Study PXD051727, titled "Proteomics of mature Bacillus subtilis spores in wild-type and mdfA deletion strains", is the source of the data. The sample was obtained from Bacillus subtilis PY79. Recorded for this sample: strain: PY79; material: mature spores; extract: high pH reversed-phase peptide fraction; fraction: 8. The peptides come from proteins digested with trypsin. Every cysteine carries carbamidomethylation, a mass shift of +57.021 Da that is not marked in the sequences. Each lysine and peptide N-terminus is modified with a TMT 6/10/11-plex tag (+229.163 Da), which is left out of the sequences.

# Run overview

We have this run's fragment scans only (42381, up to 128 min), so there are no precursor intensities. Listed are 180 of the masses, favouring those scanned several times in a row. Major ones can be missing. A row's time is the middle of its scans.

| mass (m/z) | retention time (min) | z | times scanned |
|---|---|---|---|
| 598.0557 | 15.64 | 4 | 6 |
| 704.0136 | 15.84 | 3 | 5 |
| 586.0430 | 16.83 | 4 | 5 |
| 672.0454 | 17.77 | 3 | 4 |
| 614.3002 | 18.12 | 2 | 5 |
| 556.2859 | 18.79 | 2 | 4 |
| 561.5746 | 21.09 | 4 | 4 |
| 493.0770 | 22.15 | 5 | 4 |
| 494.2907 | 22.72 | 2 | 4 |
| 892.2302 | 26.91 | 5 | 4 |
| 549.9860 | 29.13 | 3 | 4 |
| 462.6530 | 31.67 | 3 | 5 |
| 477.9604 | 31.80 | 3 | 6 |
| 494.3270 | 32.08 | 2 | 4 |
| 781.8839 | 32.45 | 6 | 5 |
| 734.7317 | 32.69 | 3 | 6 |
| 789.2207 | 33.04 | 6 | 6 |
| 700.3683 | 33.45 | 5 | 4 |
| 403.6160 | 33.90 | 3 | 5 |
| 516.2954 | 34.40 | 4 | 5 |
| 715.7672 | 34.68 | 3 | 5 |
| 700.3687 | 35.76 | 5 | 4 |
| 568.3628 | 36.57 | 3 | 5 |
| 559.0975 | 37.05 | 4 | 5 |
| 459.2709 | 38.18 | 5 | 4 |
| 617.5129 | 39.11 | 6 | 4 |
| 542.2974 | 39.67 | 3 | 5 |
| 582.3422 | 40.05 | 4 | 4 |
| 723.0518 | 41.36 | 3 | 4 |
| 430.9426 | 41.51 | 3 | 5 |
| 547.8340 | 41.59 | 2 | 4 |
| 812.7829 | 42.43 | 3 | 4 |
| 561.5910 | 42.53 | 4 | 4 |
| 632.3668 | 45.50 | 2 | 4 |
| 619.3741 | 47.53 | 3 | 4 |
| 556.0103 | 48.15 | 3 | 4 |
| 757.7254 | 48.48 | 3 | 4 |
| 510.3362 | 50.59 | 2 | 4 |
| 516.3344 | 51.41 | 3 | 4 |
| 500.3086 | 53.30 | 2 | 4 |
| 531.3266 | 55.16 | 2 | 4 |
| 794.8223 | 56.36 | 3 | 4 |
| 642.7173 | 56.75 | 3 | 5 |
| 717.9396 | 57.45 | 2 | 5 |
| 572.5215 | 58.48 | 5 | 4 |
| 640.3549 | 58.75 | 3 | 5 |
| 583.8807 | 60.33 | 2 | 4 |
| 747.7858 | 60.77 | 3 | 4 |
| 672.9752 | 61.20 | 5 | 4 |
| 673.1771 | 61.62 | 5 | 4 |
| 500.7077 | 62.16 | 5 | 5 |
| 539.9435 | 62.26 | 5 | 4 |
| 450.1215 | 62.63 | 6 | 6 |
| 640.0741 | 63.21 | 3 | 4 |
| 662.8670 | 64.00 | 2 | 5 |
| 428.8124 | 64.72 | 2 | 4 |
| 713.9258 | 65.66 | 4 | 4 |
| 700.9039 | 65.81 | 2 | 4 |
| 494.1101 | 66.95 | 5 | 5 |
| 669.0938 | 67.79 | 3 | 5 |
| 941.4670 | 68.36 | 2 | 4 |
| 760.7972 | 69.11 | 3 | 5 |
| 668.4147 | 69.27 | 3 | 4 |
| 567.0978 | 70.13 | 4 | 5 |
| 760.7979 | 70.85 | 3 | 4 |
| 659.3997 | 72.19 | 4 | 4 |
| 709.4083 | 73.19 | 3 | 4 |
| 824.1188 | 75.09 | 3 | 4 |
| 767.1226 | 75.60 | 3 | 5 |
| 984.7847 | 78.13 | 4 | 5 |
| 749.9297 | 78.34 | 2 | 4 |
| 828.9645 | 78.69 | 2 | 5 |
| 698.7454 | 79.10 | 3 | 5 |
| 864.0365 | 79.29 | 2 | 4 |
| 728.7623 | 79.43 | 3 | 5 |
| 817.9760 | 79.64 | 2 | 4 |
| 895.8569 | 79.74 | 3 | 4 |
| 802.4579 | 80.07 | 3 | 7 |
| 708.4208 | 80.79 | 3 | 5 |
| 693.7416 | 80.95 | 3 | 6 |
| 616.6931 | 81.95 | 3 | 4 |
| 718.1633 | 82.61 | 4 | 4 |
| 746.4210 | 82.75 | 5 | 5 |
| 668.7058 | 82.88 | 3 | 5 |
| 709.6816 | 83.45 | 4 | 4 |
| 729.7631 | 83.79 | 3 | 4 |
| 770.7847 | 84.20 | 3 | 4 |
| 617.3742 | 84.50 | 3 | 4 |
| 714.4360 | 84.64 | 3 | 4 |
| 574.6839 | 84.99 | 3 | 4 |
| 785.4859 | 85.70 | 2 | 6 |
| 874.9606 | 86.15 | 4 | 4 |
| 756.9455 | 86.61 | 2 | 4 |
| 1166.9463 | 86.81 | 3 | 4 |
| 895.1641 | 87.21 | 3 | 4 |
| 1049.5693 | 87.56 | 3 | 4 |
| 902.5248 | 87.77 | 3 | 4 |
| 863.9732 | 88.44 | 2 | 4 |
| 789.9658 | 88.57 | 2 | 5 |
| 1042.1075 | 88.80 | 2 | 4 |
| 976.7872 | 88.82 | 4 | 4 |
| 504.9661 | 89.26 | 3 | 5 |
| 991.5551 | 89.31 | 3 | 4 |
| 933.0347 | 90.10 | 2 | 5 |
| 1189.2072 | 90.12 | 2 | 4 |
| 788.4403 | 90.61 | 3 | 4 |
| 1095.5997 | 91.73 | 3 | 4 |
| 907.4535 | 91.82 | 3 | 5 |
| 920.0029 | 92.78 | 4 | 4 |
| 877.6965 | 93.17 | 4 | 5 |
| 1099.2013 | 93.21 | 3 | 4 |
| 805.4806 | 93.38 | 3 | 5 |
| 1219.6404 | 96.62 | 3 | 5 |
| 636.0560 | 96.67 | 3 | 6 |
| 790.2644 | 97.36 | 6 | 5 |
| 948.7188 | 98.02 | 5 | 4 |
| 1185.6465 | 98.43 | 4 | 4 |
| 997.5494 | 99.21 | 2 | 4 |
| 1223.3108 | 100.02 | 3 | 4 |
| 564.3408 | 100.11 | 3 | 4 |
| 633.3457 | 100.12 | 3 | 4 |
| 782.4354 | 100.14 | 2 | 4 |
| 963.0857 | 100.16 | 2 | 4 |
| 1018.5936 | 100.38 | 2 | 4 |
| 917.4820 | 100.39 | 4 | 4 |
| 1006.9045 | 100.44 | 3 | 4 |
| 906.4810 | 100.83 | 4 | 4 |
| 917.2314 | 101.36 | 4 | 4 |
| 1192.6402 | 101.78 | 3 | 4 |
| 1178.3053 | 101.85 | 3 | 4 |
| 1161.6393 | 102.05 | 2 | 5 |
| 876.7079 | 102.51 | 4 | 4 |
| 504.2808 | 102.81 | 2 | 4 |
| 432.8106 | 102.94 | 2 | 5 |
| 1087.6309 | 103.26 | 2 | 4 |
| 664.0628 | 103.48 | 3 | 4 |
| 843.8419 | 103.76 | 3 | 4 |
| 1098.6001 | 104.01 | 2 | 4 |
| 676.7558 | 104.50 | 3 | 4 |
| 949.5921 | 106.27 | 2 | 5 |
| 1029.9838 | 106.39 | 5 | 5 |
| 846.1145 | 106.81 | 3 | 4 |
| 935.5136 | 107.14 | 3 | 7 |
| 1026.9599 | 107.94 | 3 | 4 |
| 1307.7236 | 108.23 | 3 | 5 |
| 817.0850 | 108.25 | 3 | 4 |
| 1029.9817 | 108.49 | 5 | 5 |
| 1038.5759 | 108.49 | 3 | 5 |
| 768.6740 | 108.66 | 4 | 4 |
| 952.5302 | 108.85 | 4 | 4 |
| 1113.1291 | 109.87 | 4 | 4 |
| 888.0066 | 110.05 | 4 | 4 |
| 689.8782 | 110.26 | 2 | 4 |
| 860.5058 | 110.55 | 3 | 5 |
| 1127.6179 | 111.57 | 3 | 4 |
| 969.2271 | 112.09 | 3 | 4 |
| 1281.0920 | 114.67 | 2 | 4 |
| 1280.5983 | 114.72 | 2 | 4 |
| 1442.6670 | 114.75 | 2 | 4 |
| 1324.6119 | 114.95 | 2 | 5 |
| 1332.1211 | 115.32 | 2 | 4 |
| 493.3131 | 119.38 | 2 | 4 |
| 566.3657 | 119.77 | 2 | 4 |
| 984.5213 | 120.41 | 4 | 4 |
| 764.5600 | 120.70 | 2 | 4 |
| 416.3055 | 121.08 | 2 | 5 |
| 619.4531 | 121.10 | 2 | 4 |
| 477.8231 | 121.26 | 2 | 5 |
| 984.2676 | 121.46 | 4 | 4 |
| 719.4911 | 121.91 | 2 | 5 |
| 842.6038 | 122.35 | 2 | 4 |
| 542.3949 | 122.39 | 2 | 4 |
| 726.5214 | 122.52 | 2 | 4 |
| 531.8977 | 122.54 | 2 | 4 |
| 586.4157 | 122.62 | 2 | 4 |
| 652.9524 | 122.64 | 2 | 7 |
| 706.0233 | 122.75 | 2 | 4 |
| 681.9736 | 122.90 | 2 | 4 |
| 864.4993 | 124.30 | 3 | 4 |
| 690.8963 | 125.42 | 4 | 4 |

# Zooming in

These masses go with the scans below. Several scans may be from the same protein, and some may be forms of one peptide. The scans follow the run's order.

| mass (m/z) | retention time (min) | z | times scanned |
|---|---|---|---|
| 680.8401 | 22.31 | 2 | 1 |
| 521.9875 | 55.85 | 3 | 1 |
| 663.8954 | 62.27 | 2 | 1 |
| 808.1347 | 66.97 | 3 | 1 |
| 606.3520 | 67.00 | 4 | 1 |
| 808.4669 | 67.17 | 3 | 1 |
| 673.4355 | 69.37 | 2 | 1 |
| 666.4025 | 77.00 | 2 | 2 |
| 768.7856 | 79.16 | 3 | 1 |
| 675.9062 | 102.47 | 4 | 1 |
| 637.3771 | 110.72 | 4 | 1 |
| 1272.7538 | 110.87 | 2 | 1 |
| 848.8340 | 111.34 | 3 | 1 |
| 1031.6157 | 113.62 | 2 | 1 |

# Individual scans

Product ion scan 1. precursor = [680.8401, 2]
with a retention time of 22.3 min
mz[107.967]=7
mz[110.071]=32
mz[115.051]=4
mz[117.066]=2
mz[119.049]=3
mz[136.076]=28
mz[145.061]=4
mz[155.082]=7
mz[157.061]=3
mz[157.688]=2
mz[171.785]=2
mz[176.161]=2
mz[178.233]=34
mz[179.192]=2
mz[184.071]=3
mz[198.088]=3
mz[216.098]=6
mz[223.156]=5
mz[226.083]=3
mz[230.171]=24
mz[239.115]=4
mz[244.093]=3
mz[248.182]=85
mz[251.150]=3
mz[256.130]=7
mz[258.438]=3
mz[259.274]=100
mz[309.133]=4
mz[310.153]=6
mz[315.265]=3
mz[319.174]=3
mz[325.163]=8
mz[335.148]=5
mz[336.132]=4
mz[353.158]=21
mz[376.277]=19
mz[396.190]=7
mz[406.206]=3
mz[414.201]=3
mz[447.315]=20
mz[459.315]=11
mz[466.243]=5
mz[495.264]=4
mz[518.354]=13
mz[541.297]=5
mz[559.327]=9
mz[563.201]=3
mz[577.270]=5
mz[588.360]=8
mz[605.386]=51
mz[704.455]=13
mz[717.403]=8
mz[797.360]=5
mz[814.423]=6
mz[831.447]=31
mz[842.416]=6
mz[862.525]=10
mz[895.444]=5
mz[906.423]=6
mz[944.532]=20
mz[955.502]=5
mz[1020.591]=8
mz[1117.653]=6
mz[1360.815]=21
ID: unassigned

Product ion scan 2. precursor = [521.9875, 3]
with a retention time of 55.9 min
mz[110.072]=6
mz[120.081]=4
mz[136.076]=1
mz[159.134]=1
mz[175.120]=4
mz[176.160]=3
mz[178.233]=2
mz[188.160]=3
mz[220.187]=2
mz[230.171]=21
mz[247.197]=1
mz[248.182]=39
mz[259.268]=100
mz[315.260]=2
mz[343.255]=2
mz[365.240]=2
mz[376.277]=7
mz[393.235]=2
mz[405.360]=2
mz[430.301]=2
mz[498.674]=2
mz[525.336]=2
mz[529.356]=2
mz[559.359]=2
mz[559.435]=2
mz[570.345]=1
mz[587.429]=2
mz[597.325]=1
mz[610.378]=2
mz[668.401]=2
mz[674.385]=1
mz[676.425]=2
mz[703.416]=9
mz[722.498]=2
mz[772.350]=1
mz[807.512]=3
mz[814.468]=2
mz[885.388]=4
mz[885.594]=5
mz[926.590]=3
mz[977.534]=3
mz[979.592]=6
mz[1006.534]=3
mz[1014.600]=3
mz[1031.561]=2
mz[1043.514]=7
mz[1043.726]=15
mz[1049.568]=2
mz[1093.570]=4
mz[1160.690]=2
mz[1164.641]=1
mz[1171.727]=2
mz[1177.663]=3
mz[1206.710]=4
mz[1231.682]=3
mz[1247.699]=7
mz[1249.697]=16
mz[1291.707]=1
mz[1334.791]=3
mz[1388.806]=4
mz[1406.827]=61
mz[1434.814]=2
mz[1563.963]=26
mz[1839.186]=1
ID: KYGFSFK (moderate)
From: Ribosomal RNA small subunit methyltransferase A (rsmA, P37468), if the peptide is right
Labelled peaks: immonium F at 120.081; immonium Y at 136.076; whole tag at 230.171; y1 at 376.277; a1 at 559.435; b1 at 587.429; y3 at 610.378; a2 at 722.498; b3 at 807.512; y5 at 814.468; y6 at 977.534; prec at 1563.963

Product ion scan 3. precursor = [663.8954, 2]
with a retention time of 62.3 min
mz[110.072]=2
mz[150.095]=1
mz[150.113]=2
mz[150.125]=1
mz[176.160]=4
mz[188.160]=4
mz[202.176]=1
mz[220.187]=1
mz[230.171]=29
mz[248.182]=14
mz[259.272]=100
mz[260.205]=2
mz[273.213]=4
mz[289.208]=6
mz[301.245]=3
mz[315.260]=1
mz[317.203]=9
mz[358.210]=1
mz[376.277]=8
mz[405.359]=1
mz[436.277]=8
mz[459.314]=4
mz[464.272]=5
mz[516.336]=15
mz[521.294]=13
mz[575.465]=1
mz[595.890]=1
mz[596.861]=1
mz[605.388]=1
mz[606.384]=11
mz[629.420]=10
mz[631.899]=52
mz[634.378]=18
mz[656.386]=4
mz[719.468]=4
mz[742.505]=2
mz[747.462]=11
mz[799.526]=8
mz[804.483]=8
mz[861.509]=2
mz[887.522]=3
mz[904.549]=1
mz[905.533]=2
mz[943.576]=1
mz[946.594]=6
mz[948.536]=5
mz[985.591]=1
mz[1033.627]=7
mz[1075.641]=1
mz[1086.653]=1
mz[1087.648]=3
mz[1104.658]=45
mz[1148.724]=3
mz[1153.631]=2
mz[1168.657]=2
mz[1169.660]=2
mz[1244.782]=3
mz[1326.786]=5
ID: SFGLLGM[Oxidation]K (very high)
From: Signal transduction histidine-protein kinase/phosphatase DegS (degS, P13799)
Labelled peaks: whole tag at 230.171; a1 at 289.208; b1 at 317.203; y1 at 376.277; a2 at 436.277; y2-CH4SO at 459.314; b2 at 464.272; y3-CH4SO at 516.336; b3 at 521.294; a4 at 606.384; y4-CH4SO at 629.420; prec-CH4SO²⁺ at 631.899; b4 at 634.378; a5 at 719.468; y5-CH4SO at 742.505; b5 at 747.462; y6-CH4SO at 799.526; b6 at 804.483; b7-CH4SO at 887.522; y7-CH4SO at 946.594; prec at 1326.786

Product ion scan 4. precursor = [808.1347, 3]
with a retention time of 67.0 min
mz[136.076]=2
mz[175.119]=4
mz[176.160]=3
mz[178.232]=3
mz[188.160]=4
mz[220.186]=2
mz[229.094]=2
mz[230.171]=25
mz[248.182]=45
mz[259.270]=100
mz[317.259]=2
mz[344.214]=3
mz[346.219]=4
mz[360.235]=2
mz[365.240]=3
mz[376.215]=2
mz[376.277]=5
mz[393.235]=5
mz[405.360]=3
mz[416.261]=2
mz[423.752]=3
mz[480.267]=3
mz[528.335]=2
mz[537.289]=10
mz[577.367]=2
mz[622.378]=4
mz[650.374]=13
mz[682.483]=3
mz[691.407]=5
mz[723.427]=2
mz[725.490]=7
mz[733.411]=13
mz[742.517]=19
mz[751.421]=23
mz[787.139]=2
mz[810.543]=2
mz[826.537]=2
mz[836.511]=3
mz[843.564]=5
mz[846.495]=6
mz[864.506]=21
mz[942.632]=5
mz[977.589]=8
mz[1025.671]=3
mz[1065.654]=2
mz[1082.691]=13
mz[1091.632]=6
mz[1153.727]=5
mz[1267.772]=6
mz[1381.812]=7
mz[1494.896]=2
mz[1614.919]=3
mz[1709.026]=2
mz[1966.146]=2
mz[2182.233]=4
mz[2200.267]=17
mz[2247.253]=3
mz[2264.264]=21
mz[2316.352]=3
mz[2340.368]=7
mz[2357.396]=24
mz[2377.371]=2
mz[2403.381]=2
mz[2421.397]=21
ID: YSGITLINNAGM[Oxidation]VTPIKR (very high)
From: Benzil reductase ((S)-benzoin forming) (yueD, O32099)
Labelled peaks: immonium Y at 136.076; y1 at 175.119; whole tag at 230.171; a1 at 365.240; b1 at 393.235; b2 at 480.267; b3 at 537.289; a4 at 622.378; b4 at 650.374; a5 at 723.427; y4-NH3 at 725.490; b5-H2O at 733.411; y4 at 742.517; b5 at 751.421; y5-NH3 at 826.537; a6 at 836.511; y5 at 843.564; b6-H2O at 846.495; b6 at 864.506; y6 at 942.632; b7 at 977.589; y7-CH4SO at 1025.671; y8-CH4SO at 1082.691; b8 at 1091.632; y9-CH4SO at 1153.727; y10-CH4SO at 1267.772; y11-CH4SO at 1381.812; y12-CH4SO at 1494.896; y14-CH4SO at 1709.026

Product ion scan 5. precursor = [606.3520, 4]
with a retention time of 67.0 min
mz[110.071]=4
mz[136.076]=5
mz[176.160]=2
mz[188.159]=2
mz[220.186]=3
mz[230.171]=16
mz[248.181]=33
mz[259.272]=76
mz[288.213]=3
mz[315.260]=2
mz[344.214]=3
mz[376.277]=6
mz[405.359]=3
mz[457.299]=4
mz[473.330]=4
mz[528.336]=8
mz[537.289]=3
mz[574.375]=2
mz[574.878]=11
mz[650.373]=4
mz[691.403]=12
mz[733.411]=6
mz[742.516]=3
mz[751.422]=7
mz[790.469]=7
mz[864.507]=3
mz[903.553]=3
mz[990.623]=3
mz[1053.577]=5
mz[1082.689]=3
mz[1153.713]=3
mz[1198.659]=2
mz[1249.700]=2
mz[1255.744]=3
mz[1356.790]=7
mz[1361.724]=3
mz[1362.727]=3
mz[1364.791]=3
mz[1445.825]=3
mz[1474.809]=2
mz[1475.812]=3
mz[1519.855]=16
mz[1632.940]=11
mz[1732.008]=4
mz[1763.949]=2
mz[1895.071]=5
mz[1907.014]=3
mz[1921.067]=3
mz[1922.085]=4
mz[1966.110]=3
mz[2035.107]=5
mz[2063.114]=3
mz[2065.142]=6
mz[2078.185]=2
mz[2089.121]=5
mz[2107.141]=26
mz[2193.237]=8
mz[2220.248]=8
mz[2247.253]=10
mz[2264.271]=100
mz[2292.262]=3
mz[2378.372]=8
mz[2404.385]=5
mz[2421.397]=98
Same neutral mass as scan 4, in a different charge state and at about the same time. Recurring here: scan 4's b3, b4, b5, b6 and y4.
ID: YSGITLINNAGM[Oxidation]VTPIKR (high)
From: Benzil reductase ((S)-benzoin forming) (yueD, O32099)
Labelled peaks: immonium Y at 136.076; whole tag at 230.171; b3 at 537.289; b4 at 650.373; b5-H2O at 733.411; y4 at 742.516; b5 at 751.422; b6 at 864.507; y8-CH4SO at 1082.689; y11 at 1445.825

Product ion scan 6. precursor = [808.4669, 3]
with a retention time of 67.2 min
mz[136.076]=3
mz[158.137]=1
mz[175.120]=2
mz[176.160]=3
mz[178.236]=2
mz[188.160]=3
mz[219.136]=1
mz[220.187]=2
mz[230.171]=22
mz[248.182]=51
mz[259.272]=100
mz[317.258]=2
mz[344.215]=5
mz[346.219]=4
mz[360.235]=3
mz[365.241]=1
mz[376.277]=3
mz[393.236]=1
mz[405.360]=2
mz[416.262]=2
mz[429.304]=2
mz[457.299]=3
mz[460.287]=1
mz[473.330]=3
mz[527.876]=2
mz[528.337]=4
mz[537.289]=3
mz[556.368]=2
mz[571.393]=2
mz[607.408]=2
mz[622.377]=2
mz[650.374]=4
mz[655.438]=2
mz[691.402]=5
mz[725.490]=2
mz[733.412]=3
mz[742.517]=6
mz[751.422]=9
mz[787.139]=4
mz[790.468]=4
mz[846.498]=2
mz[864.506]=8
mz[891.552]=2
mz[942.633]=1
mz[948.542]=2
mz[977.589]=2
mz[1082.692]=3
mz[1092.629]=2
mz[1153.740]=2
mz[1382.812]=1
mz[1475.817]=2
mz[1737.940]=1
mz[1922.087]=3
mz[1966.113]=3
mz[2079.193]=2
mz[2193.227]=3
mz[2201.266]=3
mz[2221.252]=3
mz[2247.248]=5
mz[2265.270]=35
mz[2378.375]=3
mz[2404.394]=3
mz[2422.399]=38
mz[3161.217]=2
ID: YSGITLINNAGM[Oxidation]VTPIKR isolated at M+1 (low); YSGITLIN[Deamidated]NAGM[Oxidation]VTPIKR (very low)
The extra dalton could be deamidation or an isotope peak.
From: Benzil reductase ((S)-benzoin forming) (yueD, O32099)
Labelled peaks (first sequence): immonium Y at 136.076; y1 at 175.120; whole tag at 230.171; a1 at 365.241; b1 at 393.236; b3 at 537.289; a4 at 622.377; b4 at 650.374; y4-NH3 at 725.490; b5-H2O at 733.412; y4 at 742.517; b5 at 751.422; b6-H2O at 846.498; b6 at 864.506; y6 at 942.633; b7 at 977.589; y8-CH4SO at 1082.692; prec at 2422.399

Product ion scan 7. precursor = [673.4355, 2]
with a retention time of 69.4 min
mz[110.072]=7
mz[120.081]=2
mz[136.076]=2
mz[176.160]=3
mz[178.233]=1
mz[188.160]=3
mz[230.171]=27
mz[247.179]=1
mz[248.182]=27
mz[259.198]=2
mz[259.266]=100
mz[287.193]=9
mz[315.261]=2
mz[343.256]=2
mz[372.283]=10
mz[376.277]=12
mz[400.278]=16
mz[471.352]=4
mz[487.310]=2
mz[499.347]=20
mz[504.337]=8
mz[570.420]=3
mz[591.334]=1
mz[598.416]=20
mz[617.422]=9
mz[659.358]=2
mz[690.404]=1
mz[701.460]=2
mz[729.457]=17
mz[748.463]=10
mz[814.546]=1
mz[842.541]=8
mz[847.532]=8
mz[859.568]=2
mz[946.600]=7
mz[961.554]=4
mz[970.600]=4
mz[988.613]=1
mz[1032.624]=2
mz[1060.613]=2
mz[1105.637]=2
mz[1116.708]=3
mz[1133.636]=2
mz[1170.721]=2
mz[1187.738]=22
ID: GIVVMLQK (very high)
From: Ribosomal RNA small subunit methyltransferase A (rsmA, P37468)
Labelled peaks: whole tag at 230.171; a1 at 259.198; b1 at 287.193; a2 at 372.283; y1 at 376.277; b2 at 400.278; a3 at 471.352; y2-NH3 at 487.310; b3 at 499.347; y2 at 504.337; a4 at 570.420; b4 at 598.416; y3 at 617.422; a5 at 701.460; b5 at 729.457; y4 at 748.463; a6 at 814.546; b6 at 842.541; y5 at 847.532; y6 at 946.600; b7 at 970.600

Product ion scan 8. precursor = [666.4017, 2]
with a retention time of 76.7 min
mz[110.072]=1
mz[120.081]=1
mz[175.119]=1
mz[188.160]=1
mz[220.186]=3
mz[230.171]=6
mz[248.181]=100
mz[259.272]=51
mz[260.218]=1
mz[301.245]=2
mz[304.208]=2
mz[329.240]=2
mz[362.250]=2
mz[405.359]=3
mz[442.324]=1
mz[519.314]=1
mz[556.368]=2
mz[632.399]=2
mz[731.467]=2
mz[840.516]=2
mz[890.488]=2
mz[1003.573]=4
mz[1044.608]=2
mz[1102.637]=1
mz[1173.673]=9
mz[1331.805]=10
ID: VLNLGGGFGIR (high)
From: Diaminopimelate decarboxylase (lysA, P23630)
Labelled peaks: immonium F at 120.081; y1 at 175.119; whole tag at 230.171; a1 at 301.245; b1 at 329.240; b2 at 442.324; b3 at 556.368; b7 at 840.516; y9 at 890.488; y10 at 1003.573; b9 at 1044.608; prec at 1331.805

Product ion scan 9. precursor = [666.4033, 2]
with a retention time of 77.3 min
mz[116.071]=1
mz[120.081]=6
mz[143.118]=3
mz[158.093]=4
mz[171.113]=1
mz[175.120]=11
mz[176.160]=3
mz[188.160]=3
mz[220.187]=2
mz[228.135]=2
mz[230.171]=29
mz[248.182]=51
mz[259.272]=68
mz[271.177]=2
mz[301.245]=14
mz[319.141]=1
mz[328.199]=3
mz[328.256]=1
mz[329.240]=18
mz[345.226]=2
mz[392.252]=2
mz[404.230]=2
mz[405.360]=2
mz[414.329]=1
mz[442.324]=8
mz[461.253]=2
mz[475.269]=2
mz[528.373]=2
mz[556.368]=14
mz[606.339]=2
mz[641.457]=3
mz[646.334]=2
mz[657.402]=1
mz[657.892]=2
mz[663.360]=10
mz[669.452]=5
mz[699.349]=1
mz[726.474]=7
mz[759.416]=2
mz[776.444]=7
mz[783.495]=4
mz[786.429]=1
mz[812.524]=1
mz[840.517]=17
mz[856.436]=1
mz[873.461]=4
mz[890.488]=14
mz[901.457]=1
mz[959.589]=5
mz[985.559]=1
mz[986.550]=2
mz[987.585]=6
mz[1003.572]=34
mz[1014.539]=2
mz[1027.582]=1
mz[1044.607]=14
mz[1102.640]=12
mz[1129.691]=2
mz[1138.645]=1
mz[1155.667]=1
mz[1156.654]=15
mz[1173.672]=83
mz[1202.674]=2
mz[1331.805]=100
Same precursor as scan 8. The peaks in common include that scan's b1, b2, b3, b7, b9, y1, y9 and y10.
ID: VLNLGGGFGIR (very high)
From: Diaminopimelate decarboxylase (lysA, P23630)
Labelled peaks: immonium F at 120.081; y1-NH3 at 158.093; y1 at 175.120; int(LGG) at 228.135; whole tag at 230.171; y2-NH3 at 271.177; a1 at 301.245; int(GGGF) at 319.141; y3-NH3 at 328.199; b1 at 329.240; y3 at 345.226; a2 at 414.329; b2 at 442.324; y4-NH3 at 475.269; a3 at 528.373; b3 at 556.368; y6 at 606.339; a4 at 641.457; y7-NH3 at 646.334; prec-H2O²⁺ at 657.402; prec-NH3²⁺ at 657.892; y7 at 663.360; b4 at 669.452; b5 at 726.474; y8-NH3 at 759.416; y8 at 776.444; b6 at 783.495; a7 at 812.524; b7 at 840.517; y9-NH3 at 873.461; y9 at 890.488; a8 at 959.589; y10-NH3 at 986.550; b8 at 987.585; y10 at 1003.572; b9-NH3 at 1027.582; b9 at 1044.607; prec at 1331.805

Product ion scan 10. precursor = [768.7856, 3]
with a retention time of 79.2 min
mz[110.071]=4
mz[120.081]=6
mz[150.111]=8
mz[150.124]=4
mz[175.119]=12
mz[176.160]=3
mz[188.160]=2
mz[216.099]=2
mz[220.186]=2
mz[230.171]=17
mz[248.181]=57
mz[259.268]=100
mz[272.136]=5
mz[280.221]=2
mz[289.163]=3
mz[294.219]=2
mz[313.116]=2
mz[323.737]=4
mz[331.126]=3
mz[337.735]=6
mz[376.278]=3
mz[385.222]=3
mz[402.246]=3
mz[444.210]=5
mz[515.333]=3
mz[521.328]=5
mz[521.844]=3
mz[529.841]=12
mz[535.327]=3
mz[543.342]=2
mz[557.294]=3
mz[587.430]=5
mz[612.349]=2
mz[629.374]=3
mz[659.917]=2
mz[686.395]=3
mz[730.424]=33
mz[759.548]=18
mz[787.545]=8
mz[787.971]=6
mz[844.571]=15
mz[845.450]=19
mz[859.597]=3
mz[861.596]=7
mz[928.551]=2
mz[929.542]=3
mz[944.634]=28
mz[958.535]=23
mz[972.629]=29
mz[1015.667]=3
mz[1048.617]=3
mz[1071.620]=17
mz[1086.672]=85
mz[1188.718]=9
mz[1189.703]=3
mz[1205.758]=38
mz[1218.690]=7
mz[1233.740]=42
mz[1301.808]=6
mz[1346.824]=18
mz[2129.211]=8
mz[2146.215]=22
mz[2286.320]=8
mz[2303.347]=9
ID: KSLGQNFLIDTNILNR (very high)
From: Ribosomal RNA small subunit methyltransferase A (rsmA, P37468)
Labelled peaks: immonium F at 120.081; y1 at 175.119; int(TN) at 216.099; whole tag at 230.171; y2-NH3 at 272.136; y2 at 289.163; b1²⁺ at 294.219; int(DTN-H2O) at 313.116; int(DTN) at 331.126; b2²⁺ at 337.735; y3-NH3 at 385.222; y3 at 402.246; int(IDTN) at 444.210; y4 at 515.333; b6-NH3²⁺ at 535.327; b1 at 587.430; y5-NH3 at 612.349; y5 at 629.374; y6 at 730.424; a3 at 759.548; b3 at 787.545; b10²⁺ at 787.971; b4 at 844.571; y7 at 845.450; a5 at 944.634; y8 at 958.535; b5 at 972.629; y9 at 1071.620; b6 at 1086.672; y10 at 1218.690; b7 at 1233.740; b8 at 1346.824

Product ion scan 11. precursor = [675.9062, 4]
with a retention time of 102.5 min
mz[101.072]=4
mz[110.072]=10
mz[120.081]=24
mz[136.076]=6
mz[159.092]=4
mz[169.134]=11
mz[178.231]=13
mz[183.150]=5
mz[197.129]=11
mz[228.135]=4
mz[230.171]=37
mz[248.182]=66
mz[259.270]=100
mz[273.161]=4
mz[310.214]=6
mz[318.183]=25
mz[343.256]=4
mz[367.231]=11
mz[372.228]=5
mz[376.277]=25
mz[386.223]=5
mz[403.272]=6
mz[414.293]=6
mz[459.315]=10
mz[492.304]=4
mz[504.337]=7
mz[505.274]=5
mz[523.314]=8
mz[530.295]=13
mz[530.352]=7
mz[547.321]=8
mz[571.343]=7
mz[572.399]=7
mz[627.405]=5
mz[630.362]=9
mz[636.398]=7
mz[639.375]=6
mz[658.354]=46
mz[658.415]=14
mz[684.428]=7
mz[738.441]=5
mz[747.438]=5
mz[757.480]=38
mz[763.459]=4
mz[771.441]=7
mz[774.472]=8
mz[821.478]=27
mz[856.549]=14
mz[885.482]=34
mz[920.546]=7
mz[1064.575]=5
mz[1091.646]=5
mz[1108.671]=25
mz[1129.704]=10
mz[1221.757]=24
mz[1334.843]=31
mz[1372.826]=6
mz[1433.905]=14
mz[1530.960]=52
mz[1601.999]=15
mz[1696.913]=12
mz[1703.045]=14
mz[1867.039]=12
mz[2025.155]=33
ID: HYQLNLTAPVLLSQLFTKR (very high)
From: Benzil reductase ((S)-benzoin forming) (yueD, O32099)
Labelled peaks: immonium Q at 101.072; immonium H at 110.072; immonium F at 120.081; immonium Y at 136.076; int(PV-CO) at 169.134; int(PV) at 197.129; int(LN) at 228.135; whole tag at 230.171; int(PVL) at 310.214; b1 at 367.231; b4²⁺ at 386.223; int(TK) at 459.315; b2 at 530.295; a3 at 630.362; b3 at 658.354; b4 at 771.441; b5 at 885.482; y7-NH3 at 1091.646; y7 at 1108.671; y8 at 1221.757; y9 at 1334.843; y10 at 1433.905; y11 at 1530.960; y12 at 1601.999; y13 at 1703.045

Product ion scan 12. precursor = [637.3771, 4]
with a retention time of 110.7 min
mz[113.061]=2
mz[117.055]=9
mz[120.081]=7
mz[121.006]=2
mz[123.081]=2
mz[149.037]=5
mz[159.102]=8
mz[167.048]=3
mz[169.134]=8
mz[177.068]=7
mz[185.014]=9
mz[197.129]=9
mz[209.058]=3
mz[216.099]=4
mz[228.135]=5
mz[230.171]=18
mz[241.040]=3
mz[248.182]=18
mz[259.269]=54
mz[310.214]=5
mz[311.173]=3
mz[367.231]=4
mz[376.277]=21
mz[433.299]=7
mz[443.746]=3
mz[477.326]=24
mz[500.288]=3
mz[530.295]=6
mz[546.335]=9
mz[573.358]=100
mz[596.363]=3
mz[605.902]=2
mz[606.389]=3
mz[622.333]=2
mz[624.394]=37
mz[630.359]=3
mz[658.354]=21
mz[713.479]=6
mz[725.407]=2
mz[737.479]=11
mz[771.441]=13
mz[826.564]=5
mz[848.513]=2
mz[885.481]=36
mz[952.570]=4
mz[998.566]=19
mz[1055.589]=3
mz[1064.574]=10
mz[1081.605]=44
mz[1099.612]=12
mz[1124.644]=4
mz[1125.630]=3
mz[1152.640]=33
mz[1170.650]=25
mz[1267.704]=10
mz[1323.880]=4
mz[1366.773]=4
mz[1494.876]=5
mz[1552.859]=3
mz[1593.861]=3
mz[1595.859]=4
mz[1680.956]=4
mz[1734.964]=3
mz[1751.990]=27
ID: HYQLNLTAPVLLSQLFTK isolated at M+2 (very high)
From: Benzil reductase ((S)-benzoin forming) (yueD, O32099)
Labelled peaks: immonium F at 120.081; int(PV-CO) at 169.134; int(PV) at 197.129; int(SQ) at 216.099; int(LN) at 228.135; whole tag at 230.171; int(PVL) at 310.214; b1 at 367.231; y1 at 376.277; y2 at 477.326; b2 at 530.295; y3-H2O at 606.389; y3 at 624.394; a3 at 630.359; b3 at 658.354; y4 at 737.479; b4 at 771.441; y5-NH3 at 848.513; b5 at 885.481; y6 at 952.570; b6 at 998.566; b7-H2O at 1081.605; b7 at 1099.612; b8-H2O at 1152.640; b8 at 1170.650; b9 at 1267.704; b10 at 1366.773

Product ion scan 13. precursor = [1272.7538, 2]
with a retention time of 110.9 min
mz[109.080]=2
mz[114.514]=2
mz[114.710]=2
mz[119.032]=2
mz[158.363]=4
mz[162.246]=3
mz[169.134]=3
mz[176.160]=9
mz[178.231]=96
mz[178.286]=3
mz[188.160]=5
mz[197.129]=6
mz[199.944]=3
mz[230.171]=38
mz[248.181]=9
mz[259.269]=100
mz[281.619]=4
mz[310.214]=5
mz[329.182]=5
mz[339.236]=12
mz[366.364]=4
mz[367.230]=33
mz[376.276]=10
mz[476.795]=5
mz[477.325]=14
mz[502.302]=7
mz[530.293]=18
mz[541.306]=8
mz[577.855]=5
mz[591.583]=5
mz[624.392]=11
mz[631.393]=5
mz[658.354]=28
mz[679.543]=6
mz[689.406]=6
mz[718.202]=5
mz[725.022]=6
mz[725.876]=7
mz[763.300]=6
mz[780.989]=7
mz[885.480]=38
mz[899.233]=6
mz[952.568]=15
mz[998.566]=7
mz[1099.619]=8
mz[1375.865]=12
Against scan 11, the neutral mass is about 156.10 Da lighter. The peaks in common include scan 11's b1, b2, b3 and b5. Moved by the same mass: scan 11's y7 to 952.568 (y6 here).
ID: HYQLNLTAPVLLSQLFTK (very high)
From: Benzil reductase ((S)-benzoin forming) (yueD, O32099)
Labelled peaks: whole tag at 230.171; int(PVL) at 310.214; int(NLT) at 329.182; a1 at 339.236; b1 at 367.230; y1 at 376.276; y2 at 477.325; a2 at 502.302; b2 at 530.293; y3 at 624.392; b3 at 658.354; b5 at 885.480; y6 at 952.568; b6 at 998.566; b7 at 1099.619

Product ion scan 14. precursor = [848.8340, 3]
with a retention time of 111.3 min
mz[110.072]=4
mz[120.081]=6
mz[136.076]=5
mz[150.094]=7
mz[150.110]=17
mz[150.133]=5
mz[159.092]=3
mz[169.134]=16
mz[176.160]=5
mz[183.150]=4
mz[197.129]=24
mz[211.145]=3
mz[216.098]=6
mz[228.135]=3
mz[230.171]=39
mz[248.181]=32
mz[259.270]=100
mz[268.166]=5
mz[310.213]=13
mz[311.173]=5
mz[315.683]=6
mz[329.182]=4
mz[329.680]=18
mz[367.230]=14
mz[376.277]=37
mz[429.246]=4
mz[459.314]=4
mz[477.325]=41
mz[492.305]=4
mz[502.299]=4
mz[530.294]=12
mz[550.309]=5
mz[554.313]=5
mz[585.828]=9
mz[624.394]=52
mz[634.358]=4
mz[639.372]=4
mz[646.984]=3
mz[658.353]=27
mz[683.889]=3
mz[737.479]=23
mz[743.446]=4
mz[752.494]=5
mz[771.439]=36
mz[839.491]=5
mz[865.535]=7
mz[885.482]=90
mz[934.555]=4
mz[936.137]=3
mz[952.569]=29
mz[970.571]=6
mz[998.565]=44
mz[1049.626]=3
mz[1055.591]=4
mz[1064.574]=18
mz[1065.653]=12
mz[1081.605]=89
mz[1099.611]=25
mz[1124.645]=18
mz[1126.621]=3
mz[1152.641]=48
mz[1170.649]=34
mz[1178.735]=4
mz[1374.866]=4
Same neutral mass as scan 13, at another charge and at about the same time. The peaks in common include scan 13's b3, b5, b6, b7, y1, y2, y3 and y6.
ID: HYQLNLTAPVLLSQLFTK (very high)
From: Benzil reductase ((S)-benzoin forming) (yueD, O32099)
Labelled peaks: immonium H at 110.072; immonium F at 120.081; immonium Y at 136.076; int(PV-CO) at 169.134; int(PV) at 197.129; int(SQ) at 216.098; int(LN) at 228.135; whole tag at 230.171; int(APV) at 268.166; int(PVL) at 310.213; int(NLT-H2O) at 311.173; int(NLT) at 329.182; b3²⁺ at 329.680; b1 at 367.230; y1 at 376.277; y2-H2O at 459.314; y2 at 477.325; a2 at 502.299; b2 at 530.294; b7²⁺ at 550.309; b8²⁺ at 585.828; y3 at 624.394; b9²⁺ at 634.358; b3 at 658.353; b10²⁺ at 683.889; y4 at 737.479; a4 at 743.446; b4 at 771.439; y5 at 865.535; b5 at 885.482; y6-H2O at 934.555; y6 at 952.569; a6 at 970.571; b6 at 998.565; y7 at 1065.653; b7-H2O at 1081.605; b7 at 1099.611; b8-H2O at 1152.641; b8 at 1170.649; y8 at 1178.735; y10 at 1374.866

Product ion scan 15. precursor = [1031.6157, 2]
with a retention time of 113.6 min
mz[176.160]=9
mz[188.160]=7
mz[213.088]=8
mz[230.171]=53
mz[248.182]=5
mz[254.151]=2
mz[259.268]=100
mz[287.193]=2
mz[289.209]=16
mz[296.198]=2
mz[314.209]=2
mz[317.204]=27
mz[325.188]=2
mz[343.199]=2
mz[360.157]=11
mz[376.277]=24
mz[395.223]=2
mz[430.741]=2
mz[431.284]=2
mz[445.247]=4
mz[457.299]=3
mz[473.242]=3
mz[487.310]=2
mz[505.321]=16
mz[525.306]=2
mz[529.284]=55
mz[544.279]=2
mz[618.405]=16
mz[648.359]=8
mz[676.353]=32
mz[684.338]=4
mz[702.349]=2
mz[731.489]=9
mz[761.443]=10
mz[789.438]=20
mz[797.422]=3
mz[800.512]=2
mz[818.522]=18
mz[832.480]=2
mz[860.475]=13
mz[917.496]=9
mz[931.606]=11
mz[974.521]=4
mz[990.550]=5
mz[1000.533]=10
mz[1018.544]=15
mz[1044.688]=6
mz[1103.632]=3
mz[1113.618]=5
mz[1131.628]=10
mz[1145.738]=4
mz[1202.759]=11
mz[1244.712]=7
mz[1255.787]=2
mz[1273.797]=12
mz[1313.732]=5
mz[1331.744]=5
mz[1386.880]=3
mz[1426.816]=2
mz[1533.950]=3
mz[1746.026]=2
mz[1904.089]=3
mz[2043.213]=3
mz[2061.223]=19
ID: SPDFIAGTLLSLLEK (very high)
From: Benzil reductase ((S)-benzoin forming) (yueD, O32099)
Labelled peaks: int(PD) at 213.088; whole tag at 230.171; a1 at 289.209; int(LLS-H2O) at 296.198; int(LLS) at 314.209; b1 at 317.204; int(IAGT) at 343.199; int(PDF) at 360.157; y1 at 376.277; int(PDFI) at 473.242; y2-H2O at 487.310; y2 at 505.321; b3 at 529.284; int(PDFIA) at 544.279; y3 at 618.405; a4 at 648.359; b4 at 676.353; y4 at 731.489; a5 at 761.443; b5 at 789.438; y5-H2O at 800.512; y5 at 818.522; a6 at 832.480; b6 at 860.475; b7 at 917.496; y6 at 931.606; a8 at 990.550; b8-H2O at 1000.533; b8 at 1018.544; y7 at 1044.688; a9 at 1103.632; b9-H2O at 1113.618; b9 at 1131.628; y8 at 1145.738; y9 at 1202.759; b10 at 1244.712; y10-H2O at 1255.787; y10 at 1273.797; b11-H2O at 1313.732; b11 at 1331.744; y11 at 1386.880; b12-H2O at 1426.816; y12 at 1533.950; y14 at 1746.026

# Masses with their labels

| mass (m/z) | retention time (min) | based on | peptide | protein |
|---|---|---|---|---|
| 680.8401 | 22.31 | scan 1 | no label | - |
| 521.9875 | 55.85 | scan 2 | KYGFSFK (uncertain) | rsmA, if the peptide is right |
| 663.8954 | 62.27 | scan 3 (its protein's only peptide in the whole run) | SFGLLGM[Oxidation]K | degS (rests on one peptide) |
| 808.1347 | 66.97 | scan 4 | YSGITLINNAGM[Oxidation]VTPIKR | yueD |
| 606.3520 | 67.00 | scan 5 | YSGITLINNAGM[Oxidation]VTPIKR | yueD |
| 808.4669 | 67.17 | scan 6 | YSGITLINNAGM[Oxidation]VTPIKR isolated at M+1 (uncertain) | yueD |
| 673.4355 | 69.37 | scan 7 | GIVVMLQK | rsmA |
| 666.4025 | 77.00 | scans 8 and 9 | VLNLGGGFGIR | lysA |
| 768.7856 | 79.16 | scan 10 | KSLGQNFLIDTNILNR | rsmA |
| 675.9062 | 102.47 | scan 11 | HYQLNLTAPVLLSQLFTKR | yueD |
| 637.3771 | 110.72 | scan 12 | HYQLNLTAPVLLSQLFTK isolated at M+2 | yueD |
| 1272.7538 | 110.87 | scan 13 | HYQLNLTAPVLLSQLFTK | yueD |
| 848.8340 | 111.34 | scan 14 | HYQLNLTAPVLLSQLFTK | yueD |
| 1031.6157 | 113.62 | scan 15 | SPDFIAGTLLSLLEK | yueD |

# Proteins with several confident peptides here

- Scans 4, 5, 6, 11, 12, 13, 14 and 15: 4 peptides of Benzil reductase ((S)-benzoin forming) (yueD, O32099). These scans cover residues 72-89, 101-119 and 215-229 of its 243 residues.
- Scans 7 and 10: 2 peptides of Ribosomal RNA small subunit methyltransferase A (rsmA, P37468). These scans cover residues 24-39 and 149-156 of its 292 residues. Scan 2 may belong here too.